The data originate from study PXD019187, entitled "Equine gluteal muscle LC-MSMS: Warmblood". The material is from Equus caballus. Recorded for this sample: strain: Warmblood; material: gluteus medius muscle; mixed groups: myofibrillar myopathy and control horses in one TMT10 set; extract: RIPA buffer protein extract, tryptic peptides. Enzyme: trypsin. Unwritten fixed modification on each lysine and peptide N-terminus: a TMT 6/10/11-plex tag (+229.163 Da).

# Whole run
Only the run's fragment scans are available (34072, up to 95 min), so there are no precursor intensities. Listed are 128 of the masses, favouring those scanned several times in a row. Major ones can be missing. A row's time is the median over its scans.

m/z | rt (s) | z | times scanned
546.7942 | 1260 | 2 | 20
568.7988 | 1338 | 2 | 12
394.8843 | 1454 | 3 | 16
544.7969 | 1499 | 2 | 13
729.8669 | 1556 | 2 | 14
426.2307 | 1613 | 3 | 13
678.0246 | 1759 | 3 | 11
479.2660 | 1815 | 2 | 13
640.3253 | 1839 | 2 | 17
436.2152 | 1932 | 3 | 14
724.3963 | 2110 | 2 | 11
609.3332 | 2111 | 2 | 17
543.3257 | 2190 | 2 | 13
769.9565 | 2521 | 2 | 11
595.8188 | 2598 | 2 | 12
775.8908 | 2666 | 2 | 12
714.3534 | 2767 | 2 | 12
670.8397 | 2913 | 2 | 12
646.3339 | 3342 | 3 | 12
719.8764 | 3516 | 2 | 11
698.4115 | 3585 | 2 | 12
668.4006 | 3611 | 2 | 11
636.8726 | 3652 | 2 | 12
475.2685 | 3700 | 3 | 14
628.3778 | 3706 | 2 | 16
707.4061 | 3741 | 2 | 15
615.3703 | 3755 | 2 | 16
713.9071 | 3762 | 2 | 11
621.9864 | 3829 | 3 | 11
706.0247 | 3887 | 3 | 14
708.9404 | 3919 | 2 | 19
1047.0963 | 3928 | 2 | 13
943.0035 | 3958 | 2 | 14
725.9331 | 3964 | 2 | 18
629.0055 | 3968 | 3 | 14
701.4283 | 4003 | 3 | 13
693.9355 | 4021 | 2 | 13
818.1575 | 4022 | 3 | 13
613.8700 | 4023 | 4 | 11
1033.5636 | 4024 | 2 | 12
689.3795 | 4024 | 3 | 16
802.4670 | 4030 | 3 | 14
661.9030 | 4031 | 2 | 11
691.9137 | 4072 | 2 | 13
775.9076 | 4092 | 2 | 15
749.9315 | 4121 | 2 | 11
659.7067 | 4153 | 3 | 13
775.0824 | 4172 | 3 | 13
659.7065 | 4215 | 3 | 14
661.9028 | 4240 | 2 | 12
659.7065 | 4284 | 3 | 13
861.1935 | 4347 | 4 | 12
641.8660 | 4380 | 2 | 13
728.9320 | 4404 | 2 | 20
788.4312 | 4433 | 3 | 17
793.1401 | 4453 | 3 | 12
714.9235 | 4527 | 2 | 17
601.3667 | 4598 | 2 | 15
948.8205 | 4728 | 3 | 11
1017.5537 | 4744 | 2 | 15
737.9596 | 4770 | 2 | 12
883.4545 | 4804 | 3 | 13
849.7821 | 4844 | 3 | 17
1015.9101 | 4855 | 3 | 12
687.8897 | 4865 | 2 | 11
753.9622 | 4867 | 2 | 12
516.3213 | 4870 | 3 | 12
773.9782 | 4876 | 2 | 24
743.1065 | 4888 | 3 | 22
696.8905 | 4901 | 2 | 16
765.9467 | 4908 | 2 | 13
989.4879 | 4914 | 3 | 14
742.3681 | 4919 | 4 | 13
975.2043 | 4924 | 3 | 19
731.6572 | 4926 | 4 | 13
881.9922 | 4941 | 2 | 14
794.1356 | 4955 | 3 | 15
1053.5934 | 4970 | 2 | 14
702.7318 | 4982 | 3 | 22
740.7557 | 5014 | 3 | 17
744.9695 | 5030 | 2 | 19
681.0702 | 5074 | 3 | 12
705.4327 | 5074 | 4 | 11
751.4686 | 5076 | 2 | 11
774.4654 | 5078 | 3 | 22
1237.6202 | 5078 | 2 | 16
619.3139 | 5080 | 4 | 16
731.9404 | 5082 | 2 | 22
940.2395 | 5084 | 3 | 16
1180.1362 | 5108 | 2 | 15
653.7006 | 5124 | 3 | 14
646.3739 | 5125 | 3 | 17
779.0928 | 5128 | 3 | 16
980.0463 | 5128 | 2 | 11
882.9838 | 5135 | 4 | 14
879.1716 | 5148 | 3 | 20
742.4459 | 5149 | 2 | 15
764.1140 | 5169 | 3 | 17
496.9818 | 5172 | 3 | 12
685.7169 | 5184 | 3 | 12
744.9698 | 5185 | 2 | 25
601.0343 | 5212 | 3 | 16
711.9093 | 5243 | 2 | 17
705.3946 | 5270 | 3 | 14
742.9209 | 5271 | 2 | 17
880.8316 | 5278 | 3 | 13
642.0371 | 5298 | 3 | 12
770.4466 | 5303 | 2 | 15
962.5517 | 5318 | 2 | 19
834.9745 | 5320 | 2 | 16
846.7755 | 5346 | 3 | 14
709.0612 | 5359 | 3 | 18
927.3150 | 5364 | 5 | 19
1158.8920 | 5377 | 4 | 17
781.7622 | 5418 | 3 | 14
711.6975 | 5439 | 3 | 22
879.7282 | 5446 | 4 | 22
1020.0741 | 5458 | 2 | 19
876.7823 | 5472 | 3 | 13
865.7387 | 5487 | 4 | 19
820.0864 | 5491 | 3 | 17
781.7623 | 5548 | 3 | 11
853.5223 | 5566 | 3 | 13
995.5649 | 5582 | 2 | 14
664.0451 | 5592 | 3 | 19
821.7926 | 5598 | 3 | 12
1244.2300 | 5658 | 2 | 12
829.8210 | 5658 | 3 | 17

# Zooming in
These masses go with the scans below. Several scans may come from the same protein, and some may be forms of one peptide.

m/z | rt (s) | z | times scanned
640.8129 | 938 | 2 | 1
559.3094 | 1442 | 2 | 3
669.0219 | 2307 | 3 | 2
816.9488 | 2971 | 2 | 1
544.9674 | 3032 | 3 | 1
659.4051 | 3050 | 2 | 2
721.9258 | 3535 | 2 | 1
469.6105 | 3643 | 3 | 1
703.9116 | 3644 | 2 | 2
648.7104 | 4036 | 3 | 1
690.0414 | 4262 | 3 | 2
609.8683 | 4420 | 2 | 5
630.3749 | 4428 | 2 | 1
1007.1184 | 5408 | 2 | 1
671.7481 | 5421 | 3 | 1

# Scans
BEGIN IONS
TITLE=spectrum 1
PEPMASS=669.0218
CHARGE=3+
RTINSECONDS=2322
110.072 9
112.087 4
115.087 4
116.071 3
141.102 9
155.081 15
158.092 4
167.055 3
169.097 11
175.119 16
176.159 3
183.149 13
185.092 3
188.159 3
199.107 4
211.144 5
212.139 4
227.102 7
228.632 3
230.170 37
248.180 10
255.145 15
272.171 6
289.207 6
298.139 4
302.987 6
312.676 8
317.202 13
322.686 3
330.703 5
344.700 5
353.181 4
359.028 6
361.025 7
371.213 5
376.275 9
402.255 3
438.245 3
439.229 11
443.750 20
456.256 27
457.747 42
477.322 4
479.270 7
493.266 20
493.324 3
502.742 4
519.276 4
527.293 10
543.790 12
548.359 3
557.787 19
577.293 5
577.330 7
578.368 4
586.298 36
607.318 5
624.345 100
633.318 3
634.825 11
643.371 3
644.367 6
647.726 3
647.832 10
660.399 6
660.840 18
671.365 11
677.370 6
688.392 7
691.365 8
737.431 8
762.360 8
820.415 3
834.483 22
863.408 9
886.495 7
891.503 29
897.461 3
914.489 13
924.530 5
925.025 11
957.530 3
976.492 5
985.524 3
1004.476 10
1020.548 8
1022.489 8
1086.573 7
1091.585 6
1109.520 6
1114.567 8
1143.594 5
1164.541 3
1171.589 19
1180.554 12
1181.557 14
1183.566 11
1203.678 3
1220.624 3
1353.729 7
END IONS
Fragment ions:
175.119,y1 +R
272.171,y2 +P
456.256,y4 +PS
228.632,y4(2+)
527.293,y5 +A
624.345,y6 +P
312.676,y6(2+)
737.431,y7 +L
834.483,y8 +P
891.503,y9 +G
1020.548,y10 +E
1091.585,y11 +A
1220.624,y12 +E
688.392,b5
344.700,b5(2+)
914.489,b7 +PE
457.747,b7(2+)
985.524,b8 +A
493.266,b8(2+)
1114.567,b9 +E
557.787,b9(2+)
1171.589,b10 +G
586.298,b10(2+)
634.825,b11(2+) +P
691.365,b12(2+) +L
158.092,y1-17
255.145,y2-17
438.245,y4-18
439.229,y4-17
607.318,y6-17
671.365,b5-17
897.461,b7-17
577.293,b10-18(2+)
660.399,a5
886.495,a7
957.530,a8
1086.573,a9
1143.594,a10
141.102,int. PA-28
155.081,int. GP
169.097,int. PA
183.149,int. PL-28
185.092,int. PS
199.107,int. TP
211.144,int. PL
227.102,int. PE
298.139,int. PEA
353.181,int. PAPS
112.087,imm(R-17)
230.170,whole tag
Hits:
1) RGSGTPEAEGPLPAPSPR (high, 99%)
Protein: calcium/calmodulin-dependent protein kinase (CAMK2B, A0A3Q2I7U5)

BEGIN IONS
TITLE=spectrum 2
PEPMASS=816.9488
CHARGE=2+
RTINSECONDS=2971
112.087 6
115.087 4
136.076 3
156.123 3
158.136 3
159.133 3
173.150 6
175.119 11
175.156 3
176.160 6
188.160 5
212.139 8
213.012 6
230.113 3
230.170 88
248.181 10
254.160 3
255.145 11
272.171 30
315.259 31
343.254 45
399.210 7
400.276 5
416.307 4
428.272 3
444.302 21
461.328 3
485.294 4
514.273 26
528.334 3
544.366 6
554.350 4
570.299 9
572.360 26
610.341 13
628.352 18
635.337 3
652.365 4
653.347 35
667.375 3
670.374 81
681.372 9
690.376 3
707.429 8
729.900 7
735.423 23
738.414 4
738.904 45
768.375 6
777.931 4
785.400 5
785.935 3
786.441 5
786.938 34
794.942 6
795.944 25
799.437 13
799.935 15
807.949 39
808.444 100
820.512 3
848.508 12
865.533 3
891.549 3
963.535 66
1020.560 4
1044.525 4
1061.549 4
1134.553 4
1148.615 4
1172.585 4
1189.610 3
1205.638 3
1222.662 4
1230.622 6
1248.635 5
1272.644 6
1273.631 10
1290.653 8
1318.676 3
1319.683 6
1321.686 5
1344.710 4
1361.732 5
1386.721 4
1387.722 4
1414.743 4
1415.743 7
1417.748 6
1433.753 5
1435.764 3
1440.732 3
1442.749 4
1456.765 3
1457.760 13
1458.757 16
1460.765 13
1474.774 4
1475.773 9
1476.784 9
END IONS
Fragment ions:
175.119,y1 +R
272.171,y2 +P
428.272,y3 +R
485.294,y4 +G
670.374,y6 +GQ
785.400,y7 +D
1061.549,y9 +YI
1189.610,y10 +Q
1290.653,y11 +T
343.254,b1 +L
444.302,b2 +T
572.360,b3 +Q
735.423,b4 +Y
848.508,b5 +I
963.535,b6 +D
1020.560,b7 +G
1148.615,b8 +Q
1205.638,b9 +G
1361.732,b10 +R
681.372,b10(2+)
729.900,b11(2+) +P
254.160,y2-18
255.145,y2-17
653.347,y6-17
768.375,y7-17
1044.525,y9-17
1172.585,y10-17
1272.644,y11-18
1273.631,y11-17
554.350,b3-18
1344.710,b10-17
315.259,a1
416.307,a2
544.366,a3
707.429,a4
820.512,a5
807.949,p-18(2+)
808.444,p-17(2+)
230.113,int. TQ
399.210,int. GQGR
112.087,imm(R-17)
136.076,imm(Y)
230.170,whole tag
Hits:
1) LTQYIDGQGRPR (high, 99%)
Protein: calcium/calmodulin-dependent protein kinase (CAMK2B, A0A3Q2I7U5)

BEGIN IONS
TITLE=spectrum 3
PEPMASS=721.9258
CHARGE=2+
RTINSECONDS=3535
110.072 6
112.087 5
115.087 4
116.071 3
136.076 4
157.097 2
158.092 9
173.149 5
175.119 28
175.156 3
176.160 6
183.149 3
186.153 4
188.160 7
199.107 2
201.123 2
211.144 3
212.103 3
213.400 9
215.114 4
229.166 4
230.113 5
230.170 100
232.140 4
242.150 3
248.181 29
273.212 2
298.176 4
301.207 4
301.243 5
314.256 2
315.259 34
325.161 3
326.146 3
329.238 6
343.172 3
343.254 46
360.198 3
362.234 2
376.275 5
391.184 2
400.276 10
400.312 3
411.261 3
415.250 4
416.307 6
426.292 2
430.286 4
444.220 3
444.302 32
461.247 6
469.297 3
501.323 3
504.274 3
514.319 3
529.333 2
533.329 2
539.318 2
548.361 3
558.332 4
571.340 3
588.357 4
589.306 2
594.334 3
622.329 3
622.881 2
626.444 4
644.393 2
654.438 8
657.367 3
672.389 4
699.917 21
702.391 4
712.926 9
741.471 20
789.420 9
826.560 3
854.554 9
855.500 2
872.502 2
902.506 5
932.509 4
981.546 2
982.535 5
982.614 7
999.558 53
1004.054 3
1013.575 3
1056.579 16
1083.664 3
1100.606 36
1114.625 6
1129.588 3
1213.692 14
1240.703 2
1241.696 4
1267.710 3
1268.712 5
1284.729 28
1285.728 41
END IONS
Fragment ions:
175.119,y1 +R
232.140,y2 +G
360.198,y3 +Q
461.247,y4 +T
589.306,y5 +Q
702.391,y6 +L
789.420,y7 +S
902.506,y8 +L
999.558,y9 +P
1100.606,y10 +T
343.254,b1 +I
444.302,b2 +T
654.438,b4 +PL
741.471,b5 +S
854.554,b6 +L
982.614,b7 +Q
1083.664,b8 +T
158.092,y1-17
215.114,y2-17
343.172,y3-17
444.220,y4-17
981.546,y9-18
982.535,y9-17
426.292,b2-18
315.259,a1
416.307,a2
626.444,a4
826.560,a6
712.926,p-18(2+)
183.149,int. PL-28
199.107,int. TP
201.123,int. LS
211.144,int. PL
212.103,int. QT-18
230.113,int. QT
242.150,int. LQ
298.176,int. PLS
411.261,int. PLSL
539.318,int. PLSLQ
112.087,imm(R-17)
230.170,whole tag
Hits:
1) ITPLSLQTQGR (high, 99%)
Protein: Protein 4.1 (EPB41L2, A0A3Q2LMX0)

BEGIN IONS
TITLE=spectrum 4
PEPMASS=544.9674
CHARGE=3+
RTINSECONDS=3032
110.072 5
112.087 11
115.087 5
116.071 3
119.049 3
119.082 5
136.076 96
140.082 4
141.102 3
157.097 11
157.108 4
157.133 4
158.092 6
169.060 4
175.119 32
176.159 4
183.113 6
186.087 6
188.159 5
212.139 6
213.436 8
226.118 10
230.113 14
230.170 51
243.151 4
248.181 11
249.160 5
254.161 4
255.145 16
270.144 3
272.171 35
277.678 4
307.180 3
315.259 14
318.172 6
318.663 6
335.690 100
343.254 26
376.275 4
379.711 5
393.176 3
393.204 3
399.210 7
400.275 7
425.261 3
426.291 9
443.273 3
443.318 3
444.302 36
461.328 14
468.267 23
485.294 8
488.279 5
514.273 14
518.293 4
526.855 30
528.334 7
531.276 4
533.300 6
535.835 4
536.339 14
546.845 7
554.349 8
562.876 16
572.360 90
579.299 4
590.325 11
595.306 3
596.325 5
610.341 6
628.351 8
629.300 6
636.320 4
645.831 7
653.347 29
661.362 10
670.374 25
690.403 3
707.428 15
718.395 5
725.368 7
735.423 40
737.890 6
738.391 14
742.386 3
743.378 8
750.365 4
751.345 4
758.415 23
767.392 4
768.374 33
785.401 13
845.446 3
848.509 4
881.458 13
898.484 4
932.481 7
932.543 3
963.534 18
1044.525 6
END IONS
The same neutral mass as scan 2, at another charge. Recurring here: that scan's b4, b5, b6, y1, y2, y4, y6 and y7.
Fragment ions:
175.119,y1 +R
272.171,y2 +P
485.294,y4 +GR
243.151,y4(2+)
307.180,y5(2+) +Q
670.374,y6 +G
335.690,y6(2+)
785.401,y7 +D
393.204,y7(2+)
898.484,y8 +I
531.276,y9(2+) +Y
595.306,y10(2+) +Q
645.831,y11(2+) +T
343.254,b1 +L
444.302,b2 +T
572.360,b3 +Q
735.423,b4 +Y
848.509,b5 +I
963.534,b6 +D
157.108,y1-18
158.092,y1-17
254.161,y2-18
255.145,y2-17
468.267,y4-17
596.325,y5-17
653.347,y6-17
767.392,y7-18
768.374,y7-17
881.458,y8-17
1044.525,y9-17
426.291,b2-18
554.349,b3-18
718.395,b4-17
315.259,a1
707.428,a4
186.087,int. GQ
230.113,int. TQ
393.176,int. TQY
399.210,int. GQGR
112.087,imm(R-17)
136.076,imm(Y)
230.170,whole tag
Hits:
1) LTQYIDGQGRPR (high, 99%)
Protein: calcium/calmodulin-dependent protein kinase (CAMK2B, A0A3Q2I7U5)

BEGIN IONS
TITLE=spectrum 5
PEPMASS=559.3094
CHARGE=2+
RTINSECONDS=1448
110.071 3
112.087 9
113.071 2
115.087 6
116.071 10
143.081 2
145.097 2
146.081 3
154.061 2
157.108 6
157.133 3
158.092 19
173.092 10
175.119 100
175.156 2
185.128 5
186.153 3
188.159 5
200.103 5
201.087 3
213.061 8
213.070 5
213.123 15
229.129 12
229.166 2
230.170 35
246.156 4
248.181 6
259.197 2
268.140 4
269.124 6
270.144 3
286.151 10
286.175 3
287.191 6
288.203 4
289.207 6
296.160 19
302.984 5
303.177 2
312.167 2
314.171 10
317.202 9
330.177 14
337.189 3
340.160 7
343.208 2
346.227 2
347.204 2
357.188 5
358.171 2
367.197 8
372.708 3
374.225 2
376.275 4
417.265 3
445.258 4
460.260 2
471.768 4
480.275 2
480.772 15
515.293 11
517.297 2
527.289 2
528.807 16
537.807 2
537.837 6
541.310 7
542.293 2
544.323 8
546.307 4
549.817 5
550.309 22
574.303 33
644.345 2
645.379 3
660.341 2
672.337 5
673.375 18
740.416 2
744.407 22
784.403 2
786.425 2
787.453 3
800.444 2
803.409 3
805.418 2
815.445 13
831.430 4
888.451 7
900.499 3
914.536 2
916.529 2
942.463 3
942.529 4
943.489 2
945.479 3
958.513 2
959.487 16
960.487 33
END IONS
Fragment ions:
175.119,y1 +R
303.177,y2 +Q
544.323,y5 +VAA
337.189,y6(2+) +E
372.708,y7(2+) +A
831.430,y8 +S
287.191,b1 +G
374.225,b2 +S
445.258,b3 +A
574.303,b4 +E
673.375,b5 +V
744.407,b6 +A
815.445,b7 +A
943.489,b8 +Q
157.108,y1-18
158.092,y1-17
286.151,y2-17
357.188,y3-17
527.289,y5-17
259.197,a1
346.227,a2
417.265,a3
546.307,a4
645.379,a5
787.453,a7
550.309,p-18(2+)
112.087,imm(R-17)
230.170,whole tag
Hits:
1) GSAEVAAQR (high, 99%)
Protein: Protein 4.1 (EPB41L2, A0A3Q2LMX0)

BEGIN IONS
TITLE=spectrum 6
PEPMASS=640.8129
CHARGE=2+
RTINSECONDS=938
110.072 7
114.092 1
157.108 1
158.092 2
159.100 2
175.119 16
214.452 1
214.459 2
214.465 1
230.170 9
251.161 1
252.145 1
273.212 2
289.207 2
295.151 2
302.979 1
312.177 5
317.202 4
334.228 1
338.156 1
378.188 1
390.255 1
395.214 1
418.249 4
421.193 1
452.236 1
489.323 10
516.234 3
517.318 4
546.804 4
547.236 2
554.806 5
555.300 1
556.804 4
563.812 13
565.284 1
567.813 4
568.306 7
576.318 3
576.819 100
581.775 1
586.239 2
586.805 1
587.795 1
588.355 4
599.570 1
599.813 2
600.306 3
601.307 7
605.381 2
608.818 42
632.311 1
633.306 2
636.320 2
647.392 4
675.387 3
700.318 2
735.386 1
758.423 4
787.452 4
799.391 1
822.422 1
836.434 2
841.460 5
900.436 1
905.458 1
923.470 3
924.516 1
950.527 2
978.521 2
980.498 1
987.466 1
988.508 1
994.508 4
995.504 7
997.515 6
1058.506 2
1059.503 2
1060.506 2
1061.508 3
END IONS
Fragment ions:
175.119,y1 +R
312.177,y2 +H
317.202,b1 +S
418.249,b2 +T
517.318,b3 +V
588.355,b4 +A
675.387,b5 +S
822.422,b6 +M[+15.9949]
157.108,y1-18
158.092,y1-17
295.151,y2-17
395.214,y3-64
700.318,y6-64
799.391,y7-64
900.436,y8-64
758.423,b6-64
905.458,b7-64
289.207,a1
390.255,a2
489.323,a3
647.392,a5
608.818,p-64(2+)
110.072,imm(H)
230.170,whole tag
Hits:
1) STVASM[+15.9949]M[+15.9949]HR (high, 99%)
Protein: calcium/calmodulin-dependent protein kinase (CAMK2B, A0A3Q2I7U5)

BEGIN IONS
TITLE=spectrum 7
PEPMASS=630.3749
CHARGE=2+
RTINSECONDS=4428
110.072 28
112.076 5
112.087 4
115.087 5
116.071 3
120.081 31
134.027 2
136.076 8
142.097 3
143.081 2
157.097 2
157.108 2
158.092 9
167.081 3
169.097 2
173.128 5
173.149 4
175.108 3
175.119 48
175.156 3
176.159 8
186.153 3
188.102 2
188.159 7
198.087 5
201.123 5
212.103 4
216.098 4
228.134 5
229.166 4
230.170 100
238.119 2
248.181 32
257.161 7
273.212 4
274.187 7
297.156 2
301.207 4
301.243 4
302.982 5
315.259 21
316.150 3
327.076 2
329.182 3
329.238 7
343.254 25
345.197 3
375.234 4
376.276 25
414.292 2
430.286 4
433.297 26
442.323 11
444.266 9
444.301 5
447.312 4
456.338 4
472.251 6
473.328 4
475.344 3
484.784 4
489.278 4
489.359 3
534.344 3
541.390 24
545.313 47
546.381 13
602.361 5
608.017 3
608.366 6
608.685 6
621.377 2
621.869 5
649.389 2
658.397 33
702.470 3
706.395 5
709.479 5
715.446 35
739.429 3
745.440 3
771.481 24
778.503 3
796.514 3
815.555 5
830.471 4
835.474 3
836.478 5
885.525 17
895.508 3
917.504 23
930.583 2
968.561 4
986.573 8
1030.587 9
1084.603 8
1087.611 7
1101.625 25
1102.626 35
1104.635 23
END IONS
Fragment ions:
175.119,y1 +R
274.187,y2 +V
375.234,y3 +T
489.278,y4 +N
602.361,y5 +L
715.446,y6 +I
830.471,y7 +D
917.504,y8 +S
343.254,b1 +I
430.286,b2 +S
545.313,b3 +D
658.397,b4 +I
771.481,b5 +L
885.525,b6 +N
986.573,b7 +T
157.108,y1-18
158.092,y1-17
257.161,y2-17
472.251,y4-17
968.561,b7-18
315.259,a1
621.377,p-18(2+)
621.869,p-17(2+)
316.150,int. SDI
329.182,int. LNT
112.087,imm(R-17)
230.170,whole tag
Hits:
1) ISDILNTVR (high, 99%)
Protein: calcium/calmodulin-dependent protein kinase (CAMK2B, A0A3Q2I7U5)

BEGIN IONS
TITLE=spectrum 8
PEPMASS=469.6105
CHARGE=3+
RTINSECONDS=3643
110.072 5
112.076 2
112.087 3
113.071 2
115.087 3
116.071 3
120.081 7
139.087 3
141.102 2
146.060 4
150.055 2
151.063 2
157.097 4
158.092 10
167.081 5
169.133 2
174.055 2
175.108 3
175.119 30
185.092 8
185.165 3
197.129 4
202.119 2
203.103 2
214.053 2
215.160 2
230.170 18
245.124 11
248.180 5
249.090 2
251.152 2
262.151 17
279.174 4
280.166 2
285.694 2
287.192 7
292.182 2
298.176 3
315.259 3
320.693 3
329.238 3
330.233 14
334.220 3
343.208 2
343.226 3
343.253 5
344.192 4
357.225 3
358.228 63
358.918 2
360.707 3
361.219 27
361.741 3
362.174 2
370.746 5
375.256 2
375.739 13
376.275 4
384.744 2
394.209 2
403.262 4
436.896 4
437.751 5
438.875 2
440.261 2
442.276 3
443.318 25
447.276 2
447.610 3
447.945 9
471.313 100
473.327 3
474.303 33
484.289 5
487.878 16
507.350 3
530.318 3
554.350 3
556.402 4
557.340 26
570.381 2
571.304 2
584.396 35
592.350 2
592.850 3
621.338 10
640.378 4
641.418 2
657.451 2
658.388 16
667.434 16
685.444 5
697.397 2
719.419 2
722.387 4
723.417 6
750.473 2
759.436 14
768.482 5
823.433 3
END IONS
Fragment ions:
175.119,y1 +R
262.151,y2 +S
361.219,y3 +V
474.303,y4 +L
621.338,y5 +M[+15.9949]
722.387,y6 +T
823.433,y7 +T
287.192,b1 +G
358.228,b2 +A
471.313,b3 +I
584.396,b4 +L
685.444,b5 +T
158.092,y1-17
245.124,y2-17
343.208,y3-18
344.192,y3-17
557.340,y5-64
658.388,y6-64
759.436,y7-64
667.434,b5-18
768.482,b6-18
330.233,a2
443.318,a3
556.402,a4
657.451,a5
175.108,int. TT-28
185.092,int. TT-18
203.103,int. TT
249.090,int. TM[+15.9949]
362.174,int. TM[+15.9949]L
112.087,imm(R-17)
230.170,whole tag
Hits:
1) GAILTTM[+15.9949]LVSR (high, 99%)
Protein: a variant or close relative of calcium/calmodulin-dependent protein kinase (CAMK2B, A0A3Q2I7U5)

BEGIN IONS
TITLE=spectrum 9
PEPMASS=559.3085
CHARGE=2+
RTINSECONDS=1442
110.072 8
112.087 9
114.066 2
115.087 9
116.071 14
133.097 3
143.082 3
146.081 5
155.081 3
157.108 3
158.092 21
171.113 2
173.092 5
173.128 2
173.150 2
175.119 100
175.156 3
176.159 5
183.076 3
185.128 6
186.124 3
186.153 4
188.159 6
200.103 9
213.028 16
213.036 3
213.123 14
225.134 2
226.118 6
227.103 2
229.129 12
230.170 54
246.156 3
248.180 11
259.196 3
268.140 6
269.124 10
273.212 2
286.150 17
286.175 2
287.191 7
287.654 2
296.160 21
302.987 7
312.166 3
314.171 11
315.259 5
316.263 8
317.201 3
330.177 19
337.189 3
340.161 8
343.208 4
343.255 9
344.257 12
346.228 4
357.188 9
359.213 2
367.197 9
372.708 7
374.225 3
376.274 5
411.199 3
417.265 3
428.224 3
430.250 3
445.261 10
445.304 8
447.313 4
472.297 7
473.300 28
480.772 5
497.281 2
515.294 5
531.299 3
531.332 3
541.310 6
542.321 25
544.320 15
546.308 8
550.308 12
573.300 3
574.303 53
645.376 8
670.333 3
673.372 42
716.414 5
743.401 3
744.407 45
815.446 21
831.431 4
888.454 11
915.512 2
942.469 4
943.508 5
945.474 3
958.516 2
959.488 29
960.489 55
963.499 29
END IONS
The same precursor as scan 5 and at about the same time. Recurring here: scan 5's b5, b6, b7, b8, y1, y5, y6(2+) and y8.
Fragment ions:
175.119,y1 +R
544.320,y5
337.189,y6(2+) +E
831.431,y8 +SA
287.191,b1 +G
374.225,b2 +S
445.261,b3 +A
574.303,b4 +E
673.372,b5 +V
744.407,b6 +A
815.446,b7 +A
943.508,b8 +Q
157.108,y1-18
158.092,y1-17
286.150,y2-17
357.188,y3-17
428.224,y4-17
259.196,a1
346.228,a2
417.265,a3
546.308,a4
645.376,a5
716.414,a6
915.512,a8
550.308,p-18(2+)
112.087,imm(R-17)
230.170,whole tag
Hits:
1) GSAEVAAQR (high, 99%)
Protein: Protein 4.1 (EPB41L2, A0A3Q2LMX0)

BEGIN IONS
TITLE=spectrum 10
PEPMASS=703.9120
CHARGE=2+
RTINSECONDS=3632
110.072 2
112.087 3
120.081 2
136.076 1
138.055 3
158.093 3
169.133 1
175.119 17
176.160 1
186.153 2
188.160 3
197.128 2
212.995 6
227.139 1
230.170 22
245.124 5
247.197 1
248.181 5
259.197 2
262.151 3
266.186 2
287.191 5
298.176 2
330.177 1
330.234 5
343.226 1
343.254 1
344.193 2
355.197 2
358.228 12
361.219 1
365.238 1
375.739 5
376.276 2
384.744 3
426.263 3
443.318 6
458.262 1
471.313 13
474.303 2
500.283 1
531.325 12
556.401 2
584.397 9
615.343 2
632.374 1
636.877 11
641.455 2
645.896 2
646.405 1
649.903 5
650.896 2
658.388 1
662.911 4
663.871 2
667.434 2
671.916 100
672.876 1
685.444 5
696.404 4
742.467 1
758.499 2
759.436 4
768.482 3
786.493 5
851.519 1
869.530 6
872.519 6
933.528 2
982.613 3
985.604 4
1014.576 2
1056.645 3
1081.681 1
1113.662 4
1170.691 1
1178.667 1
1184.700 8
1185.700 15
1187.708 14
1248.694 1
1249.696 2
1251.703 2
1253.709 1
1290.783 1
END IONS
Same neutral mass as scan 8, at another charge and at about the same time. The peaks in common include that scan's b2, b3, b4, b5, y1, y2, y3 and y4.
Fragment ions:
175.119,y1 +R
262.151,y2 +S
361.219,y3 +V
474.303,y4 +L
287.191,b1 +G
358.228,b2 +A
471.313,b3 +I
584.397,b4 +L
685.444,b5 +T
786.493,b6 +T
933.528,b7 +M[+15.9949]
158.093,y1-17
245.124,y2-17
344.193,y3-17
658.388,y6-64
759.436,y7-64
872.519,y8-64
985.604,y9-64
1056.645,y10-64
667.434,b5-18
768.482,b6-18
869.530,b7-64
982.613,b8-64
1081.681,b9-64
259.197,a1
330.234,a2
443.318,a3
556.401,a4
758.499,a6
671.916,p-64(2+)
112.087,imm(R-17)
230.170,whole tag
Hits:
1) GAILTTM[+15.9949]LVSR (high, 99%)
Protein: a variant or close relative of calcium/calmodulin-dependent protein kinase (CAMK2B, A0A3Q2I7U5)

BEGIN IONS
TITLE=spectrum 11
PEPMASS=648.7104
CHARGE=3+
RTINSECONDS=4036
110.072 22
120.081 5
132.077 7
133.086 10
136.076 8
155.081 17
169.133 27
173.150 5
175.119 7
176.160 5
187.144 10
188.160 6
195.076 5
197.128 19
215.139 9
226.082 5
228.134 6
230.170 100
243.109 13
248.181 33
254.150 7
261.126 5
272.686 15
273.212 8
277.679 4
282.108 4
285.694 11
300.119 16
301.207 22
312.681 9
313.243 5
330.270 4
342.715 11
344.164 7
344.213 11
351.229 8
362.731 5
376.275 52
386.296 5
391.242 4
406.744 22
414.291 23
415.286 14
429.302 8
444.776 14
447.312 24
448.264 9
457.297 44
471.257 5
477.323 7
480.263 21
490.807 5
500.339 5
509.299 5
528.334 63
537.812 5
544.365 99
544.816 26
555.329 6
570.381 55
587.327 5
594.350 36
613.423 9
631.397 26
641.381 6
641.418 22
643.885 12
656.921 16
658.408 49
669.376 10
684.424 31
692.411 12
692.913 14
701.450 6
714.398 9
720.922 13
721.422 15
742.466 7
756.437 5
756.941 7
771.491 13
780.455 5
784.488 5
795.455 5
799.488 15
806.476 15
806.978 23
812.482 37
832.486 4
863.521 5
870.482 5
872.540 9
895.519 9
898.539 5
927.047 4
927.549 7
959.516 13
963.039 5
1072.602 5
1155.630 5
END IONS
Fragment ions:
376.275,y1 +K
447.312,y2 +A
544.365,y3 +P
272.686,y3(2+)
658.408,y4 +N
771.491,y5 +I
872.540,y6 +T
344.213,b1 +N
457.297,b2 +L
570.381,b3 +I
684.424,b4 +N
812.482,b5 +Q
959.516,b6 +M[+15.9949]
1072.602,b7 +L
641.381,y4-17
795.455,b5-17
895.519,b6-64
1155.630,b8-18
429.302,a2
784.488,a5
230.170,whole tag
Hits:
1) NLINQM[+15.9949]LTINPAK (high, 99%)
Protein: calcium/calmodulin-dependent protein kinase (CAMK2B, A0A3Q2I7U5)

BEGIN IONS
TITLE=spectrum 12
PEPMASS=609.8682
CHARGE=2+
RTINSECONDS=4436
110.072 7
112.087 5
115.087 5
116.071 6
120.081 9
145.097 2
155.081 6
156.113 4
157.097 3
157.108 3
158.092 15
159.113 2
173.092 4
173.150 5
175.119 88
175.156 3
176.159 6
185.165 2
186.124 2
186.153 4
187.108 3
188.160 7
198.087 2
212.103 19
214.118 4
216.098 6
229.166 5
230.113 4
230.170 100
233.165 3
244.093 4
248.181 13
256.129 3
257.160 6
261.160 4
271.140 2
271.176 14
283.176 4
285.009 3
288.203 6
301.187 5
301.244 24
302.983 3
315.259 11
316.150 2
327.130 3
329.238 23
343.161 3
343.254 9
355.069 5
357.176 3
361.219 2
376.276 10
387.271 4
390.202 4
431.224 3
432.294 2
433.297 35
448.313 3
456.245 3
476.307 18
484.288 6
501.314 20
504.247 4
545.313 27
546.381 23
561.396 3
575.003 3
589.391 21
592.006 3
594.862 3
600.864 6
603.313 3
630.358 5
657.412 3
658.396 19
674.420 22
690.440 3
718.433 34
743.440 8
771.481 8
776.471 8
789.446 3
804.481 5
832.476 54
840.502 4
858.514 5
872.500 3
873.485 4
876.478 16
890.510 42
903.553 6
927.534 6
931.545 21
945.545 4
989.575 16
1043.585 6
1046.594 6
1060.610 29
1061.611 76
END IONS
Fragment ions:
175.119,y1 +R
361.219,y3 +SV
674.420,y6 +ILS
789.446,y7 +D
876.478,y8 +S
343.254,b1 +I
545.313,b3 +SD
658.396,b4 +I
771.481,b5 +L
858.514,b6 +S
945.545,b7 +S
157.108,y1-18
158.092,y1-17
257.160,y2-17
431.224,y4-17
840.502,b6-18
927.534,b7-18
315.259,a1
600.864,p-18(2+)
316.150,int. SDI
112.087,imm(R-17)
230.170,whole tag
Hits:
1) ISDILSSVR (high, 98%)
Protein: calcium/calmodulin-dependent protein kinase (CAMK2B, A0A3Q2I7U5)
Likely co-fragmented peptide: VFLENVIR, charge 2, m/z 609.87; its peaks: y2 288.203, y3 387.271, b2 476.307, y4 501.314, b3 589.391, y5 630.358, b4 718.433, y6 743.440, b5 832.476, y7 890.510, b6 931.545

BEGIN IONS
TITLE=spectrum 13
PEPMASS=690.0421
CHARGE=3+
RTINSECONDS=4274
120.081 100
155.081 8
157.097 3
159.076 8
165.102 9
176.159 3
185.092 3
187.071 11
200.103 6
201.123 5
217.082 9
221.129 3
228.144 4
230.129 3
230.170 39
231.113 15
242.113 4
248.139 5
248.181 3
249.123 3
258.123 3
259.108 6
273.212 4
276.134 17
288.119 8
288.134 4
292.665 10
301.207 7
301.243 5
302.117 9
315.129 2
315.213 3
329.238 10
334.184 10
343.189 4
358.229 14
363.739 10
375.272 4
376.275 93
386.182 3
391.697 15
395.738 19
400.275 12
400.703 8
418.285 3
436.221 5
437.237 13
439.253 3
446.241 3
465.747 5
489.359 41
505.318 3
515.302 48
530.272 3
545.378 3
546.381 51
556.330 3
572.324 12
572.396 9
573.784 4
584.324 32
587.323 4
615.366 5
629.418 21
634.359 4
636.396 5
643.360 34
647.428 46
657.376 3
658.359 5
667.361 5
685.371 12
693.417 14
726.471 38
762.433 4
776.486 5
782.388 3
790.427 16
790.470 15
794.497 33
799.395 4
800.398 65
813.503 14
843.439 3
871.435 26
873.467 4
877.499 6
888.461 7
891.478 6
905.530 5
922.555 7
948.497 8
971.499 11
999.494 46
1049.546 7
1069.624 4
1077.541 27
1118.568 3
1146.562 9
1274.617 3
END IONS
Fragment ions: no ion series assigned
Hits: no reliable match

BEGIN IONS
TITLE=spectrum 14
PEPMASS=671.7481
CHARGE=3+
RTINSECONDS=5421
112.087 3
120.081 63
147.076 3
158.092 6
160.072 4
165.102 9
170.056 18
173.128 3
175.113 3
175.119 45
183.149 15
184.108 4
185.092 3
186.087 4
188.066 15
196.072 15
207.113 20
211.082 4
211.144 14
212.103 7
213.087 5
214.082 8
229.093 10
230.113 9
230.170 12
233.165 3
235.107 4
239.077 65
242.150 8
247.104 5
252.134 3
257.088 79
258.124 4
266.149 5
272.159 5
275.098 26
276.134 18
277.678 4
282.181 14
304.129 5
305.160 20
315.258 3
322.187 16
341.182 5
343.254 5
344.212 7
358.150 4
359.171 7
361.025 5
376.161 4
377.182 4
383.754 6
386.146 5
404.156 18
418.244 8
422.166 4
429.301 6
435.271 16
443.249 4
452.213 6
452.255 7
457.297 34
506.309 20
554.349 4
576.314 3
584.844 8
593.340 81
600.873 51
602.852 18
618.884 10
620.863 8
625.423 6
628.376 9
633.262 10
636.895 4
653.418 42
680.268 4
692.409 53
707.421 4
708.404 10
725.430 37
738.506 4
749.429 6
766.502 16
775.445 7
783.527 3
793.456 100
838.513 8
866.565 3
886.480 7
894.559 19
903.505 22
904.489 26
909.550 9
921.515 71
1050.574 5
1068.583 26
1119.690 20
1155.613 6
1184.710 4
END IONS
Fragment ions:
175.119,y1 +R
628.376,y6
725.430,y7 +P
838.513,y8 +L
909.550,y9 +A
1119.690,y11 +PL
344.212,b1 +N
457.297,b2 +L
554.349,b3 +P
653.418,b4 +V
766.502,b5 +L
894.559,b6 +Q
158.092,y1-17
707.421,y7-18
708.404,y7-17
429.301,a2
625.423,a4
738.506,a5
866.565,a6
112.087,imm(R-17)
230.170,whole tag
Hits:
1) NLPVLQPLALPPGLSVR (high, 99%)
Protein: Phosphoribosylformylglycinamidine synthase (PFAS, F7DW21)

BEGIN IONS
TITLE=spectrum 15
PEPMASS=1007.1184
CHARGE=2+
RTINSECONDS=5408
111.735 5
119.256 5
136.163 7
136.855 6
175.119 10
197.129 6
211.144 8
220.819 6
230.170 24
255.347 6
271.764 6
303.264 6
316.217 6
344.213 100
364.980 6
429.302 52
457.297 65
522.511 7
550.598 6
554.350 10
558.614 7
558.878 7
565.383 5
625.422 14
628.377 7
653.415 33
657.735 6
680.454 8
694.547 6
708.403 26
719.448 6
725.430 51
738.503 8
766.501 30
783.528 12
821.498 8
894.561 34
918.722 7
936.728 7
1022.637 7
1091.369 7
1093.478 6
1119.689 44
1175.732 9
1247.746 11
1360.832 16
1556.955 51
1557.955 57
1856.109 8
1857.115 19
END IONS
Same neutral mass as scan 14, in a different charge state and at about the same time. Recurring here: that scan's b3, b4, b5, b6, y1, y6, y7 and y11.
Fragment ions:
175.119,y1 +R
628.377,y6
725.430,y7 +P
1022.637,y10 +LAL
1119.689,y11 +P
1247.746,y12 +Q
1360.832,y13 +L
1556.955,y15 +PV
344.213,b1 +N
457.297,b2 +L
554.350,b3 +P
653.415,b4 +V
766.501,b5 +L
894.561,b6 +Q
1175.732,b9 +PLA
708.403,y7-17
316.217,a1
429.302,a2
625.422,a4
738.503,a5
197.129,int. PV
211.144,int. LP
230.170,whole tag
1557.955,y15 iso1
Hits:
1) NLPVLQPLALPPGLSVR (high, 99%)
Protein: Phosphoribosylformylglycinamidine synthase (PFAS, F7DW21)

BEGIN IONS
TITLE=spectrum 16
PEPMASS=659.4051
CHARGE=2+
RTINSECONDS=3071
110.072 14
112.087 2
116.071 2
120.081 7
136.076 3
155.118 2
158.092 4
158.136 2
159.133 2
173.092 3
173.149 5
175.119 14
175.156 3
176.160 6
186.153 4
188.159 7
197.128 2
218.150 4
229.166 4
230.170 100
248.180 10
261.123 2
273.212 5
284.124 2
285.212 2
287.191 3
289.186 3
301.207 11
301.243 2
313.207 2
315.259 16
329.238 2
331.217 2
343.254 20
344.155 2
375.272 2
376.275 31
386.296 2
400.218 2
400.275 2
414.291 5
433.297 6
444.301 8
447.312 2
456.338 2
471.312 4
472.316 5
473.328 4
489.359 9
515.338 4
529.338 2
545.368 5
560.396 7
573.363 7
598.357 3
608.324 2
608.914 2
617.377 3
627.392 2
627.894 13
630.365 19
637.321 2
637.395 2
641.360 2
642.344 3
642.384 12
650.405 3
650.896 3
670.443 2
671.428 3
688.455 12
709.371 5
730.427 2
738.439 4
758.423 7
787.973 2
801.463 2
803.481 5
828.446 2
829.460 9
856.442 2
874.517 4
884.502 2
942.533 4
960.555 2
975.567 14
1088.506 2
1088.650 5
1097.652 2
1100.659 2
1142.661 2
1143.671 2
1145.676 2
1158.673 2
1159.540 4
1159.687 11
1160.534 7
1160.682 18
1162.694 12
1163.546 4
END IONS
Fragment ions:
376.275,y1 +K
489.359,y2 +L
560.396,y3 +A
688.455,y4 +Q
803.481,y5 +D
874.517,y6 +A
975.567,y7 +T
343.254,b1 +I
444.301,b2 +T
515.338,b3 +A
630.365,b4 +D
758.423,b5 +Q
829.460,b6 +A
670.443,y4-18
671.428,y4-17
315.259,a1
730.427,a5
801.463,a6
650.405,p-18(2+)
650.896,p-17(2+)
230.170,whole tag
Hits:
1) ITADQALK (high, 99%)
Protein: a variant or close relative of calcium/calmodulin-dependent protein kinase (CAMK2B, A0A3Q2I7U5)

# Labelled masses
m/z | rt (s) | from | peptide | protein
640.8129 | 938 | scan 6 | STVASM[+15.9949]M[+15.9949]HR | CAMK2B
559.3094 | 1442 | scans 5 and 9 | GSAEVAAQR | EPB41L2
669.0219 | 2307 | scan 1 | RGSGTPEAEGPLPAPSPR | CAMK2B
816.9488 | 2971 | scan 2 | LTQYIDGQGRPR | CAMK2B
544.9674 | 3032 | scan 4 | LTQYIDGQGRPR | CAMK2B
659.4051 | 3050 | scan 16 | ITADQALK | a variant or close relative of CAMK2B
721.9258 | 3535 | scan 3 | ITPLSLQTQGR | EPB41L2
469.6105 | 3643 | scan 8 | GAILTTM[+15.9949]LVSR | a variant or close relative of CAMK2B
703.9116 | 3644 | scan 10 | GAILTTM[+15.9949]LVSR | a variant or close relative of CAMK2B
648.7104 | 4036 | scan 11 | NLINQM[+15.9949]LTINPAK | CAMK2B
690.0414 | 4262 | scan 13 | not assigned | -
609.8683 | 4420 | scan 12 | ISDILSSVR | CAMK2B
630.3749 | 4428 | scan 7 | ISDILNTVR | CAMK2B
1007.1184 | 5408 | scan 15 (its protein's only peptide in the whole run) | NLPVLQPLALPPGLSVR | PFAS (rests on one peptide)
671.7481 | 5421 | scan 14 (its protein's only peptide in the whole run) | NLPVLQPLALPPGLSVR | PFAS (rests on one peptide)

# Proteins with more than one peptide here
- Scans 1, 2, 4, 6, 7, 8, 10, 11, 12 and 16: 8 peptides of calcium/calmodulin-dependent protein kinase (CAMK2B, A0A3Q2I7U5) or of its close relatives.
- Scans 3, 5 and 9: 2 peptides of Protein 4.1 (EPB41L2, A0A3Q2LMX0). These scans cover residues 127-135 and 664-674 of its 1105 residues.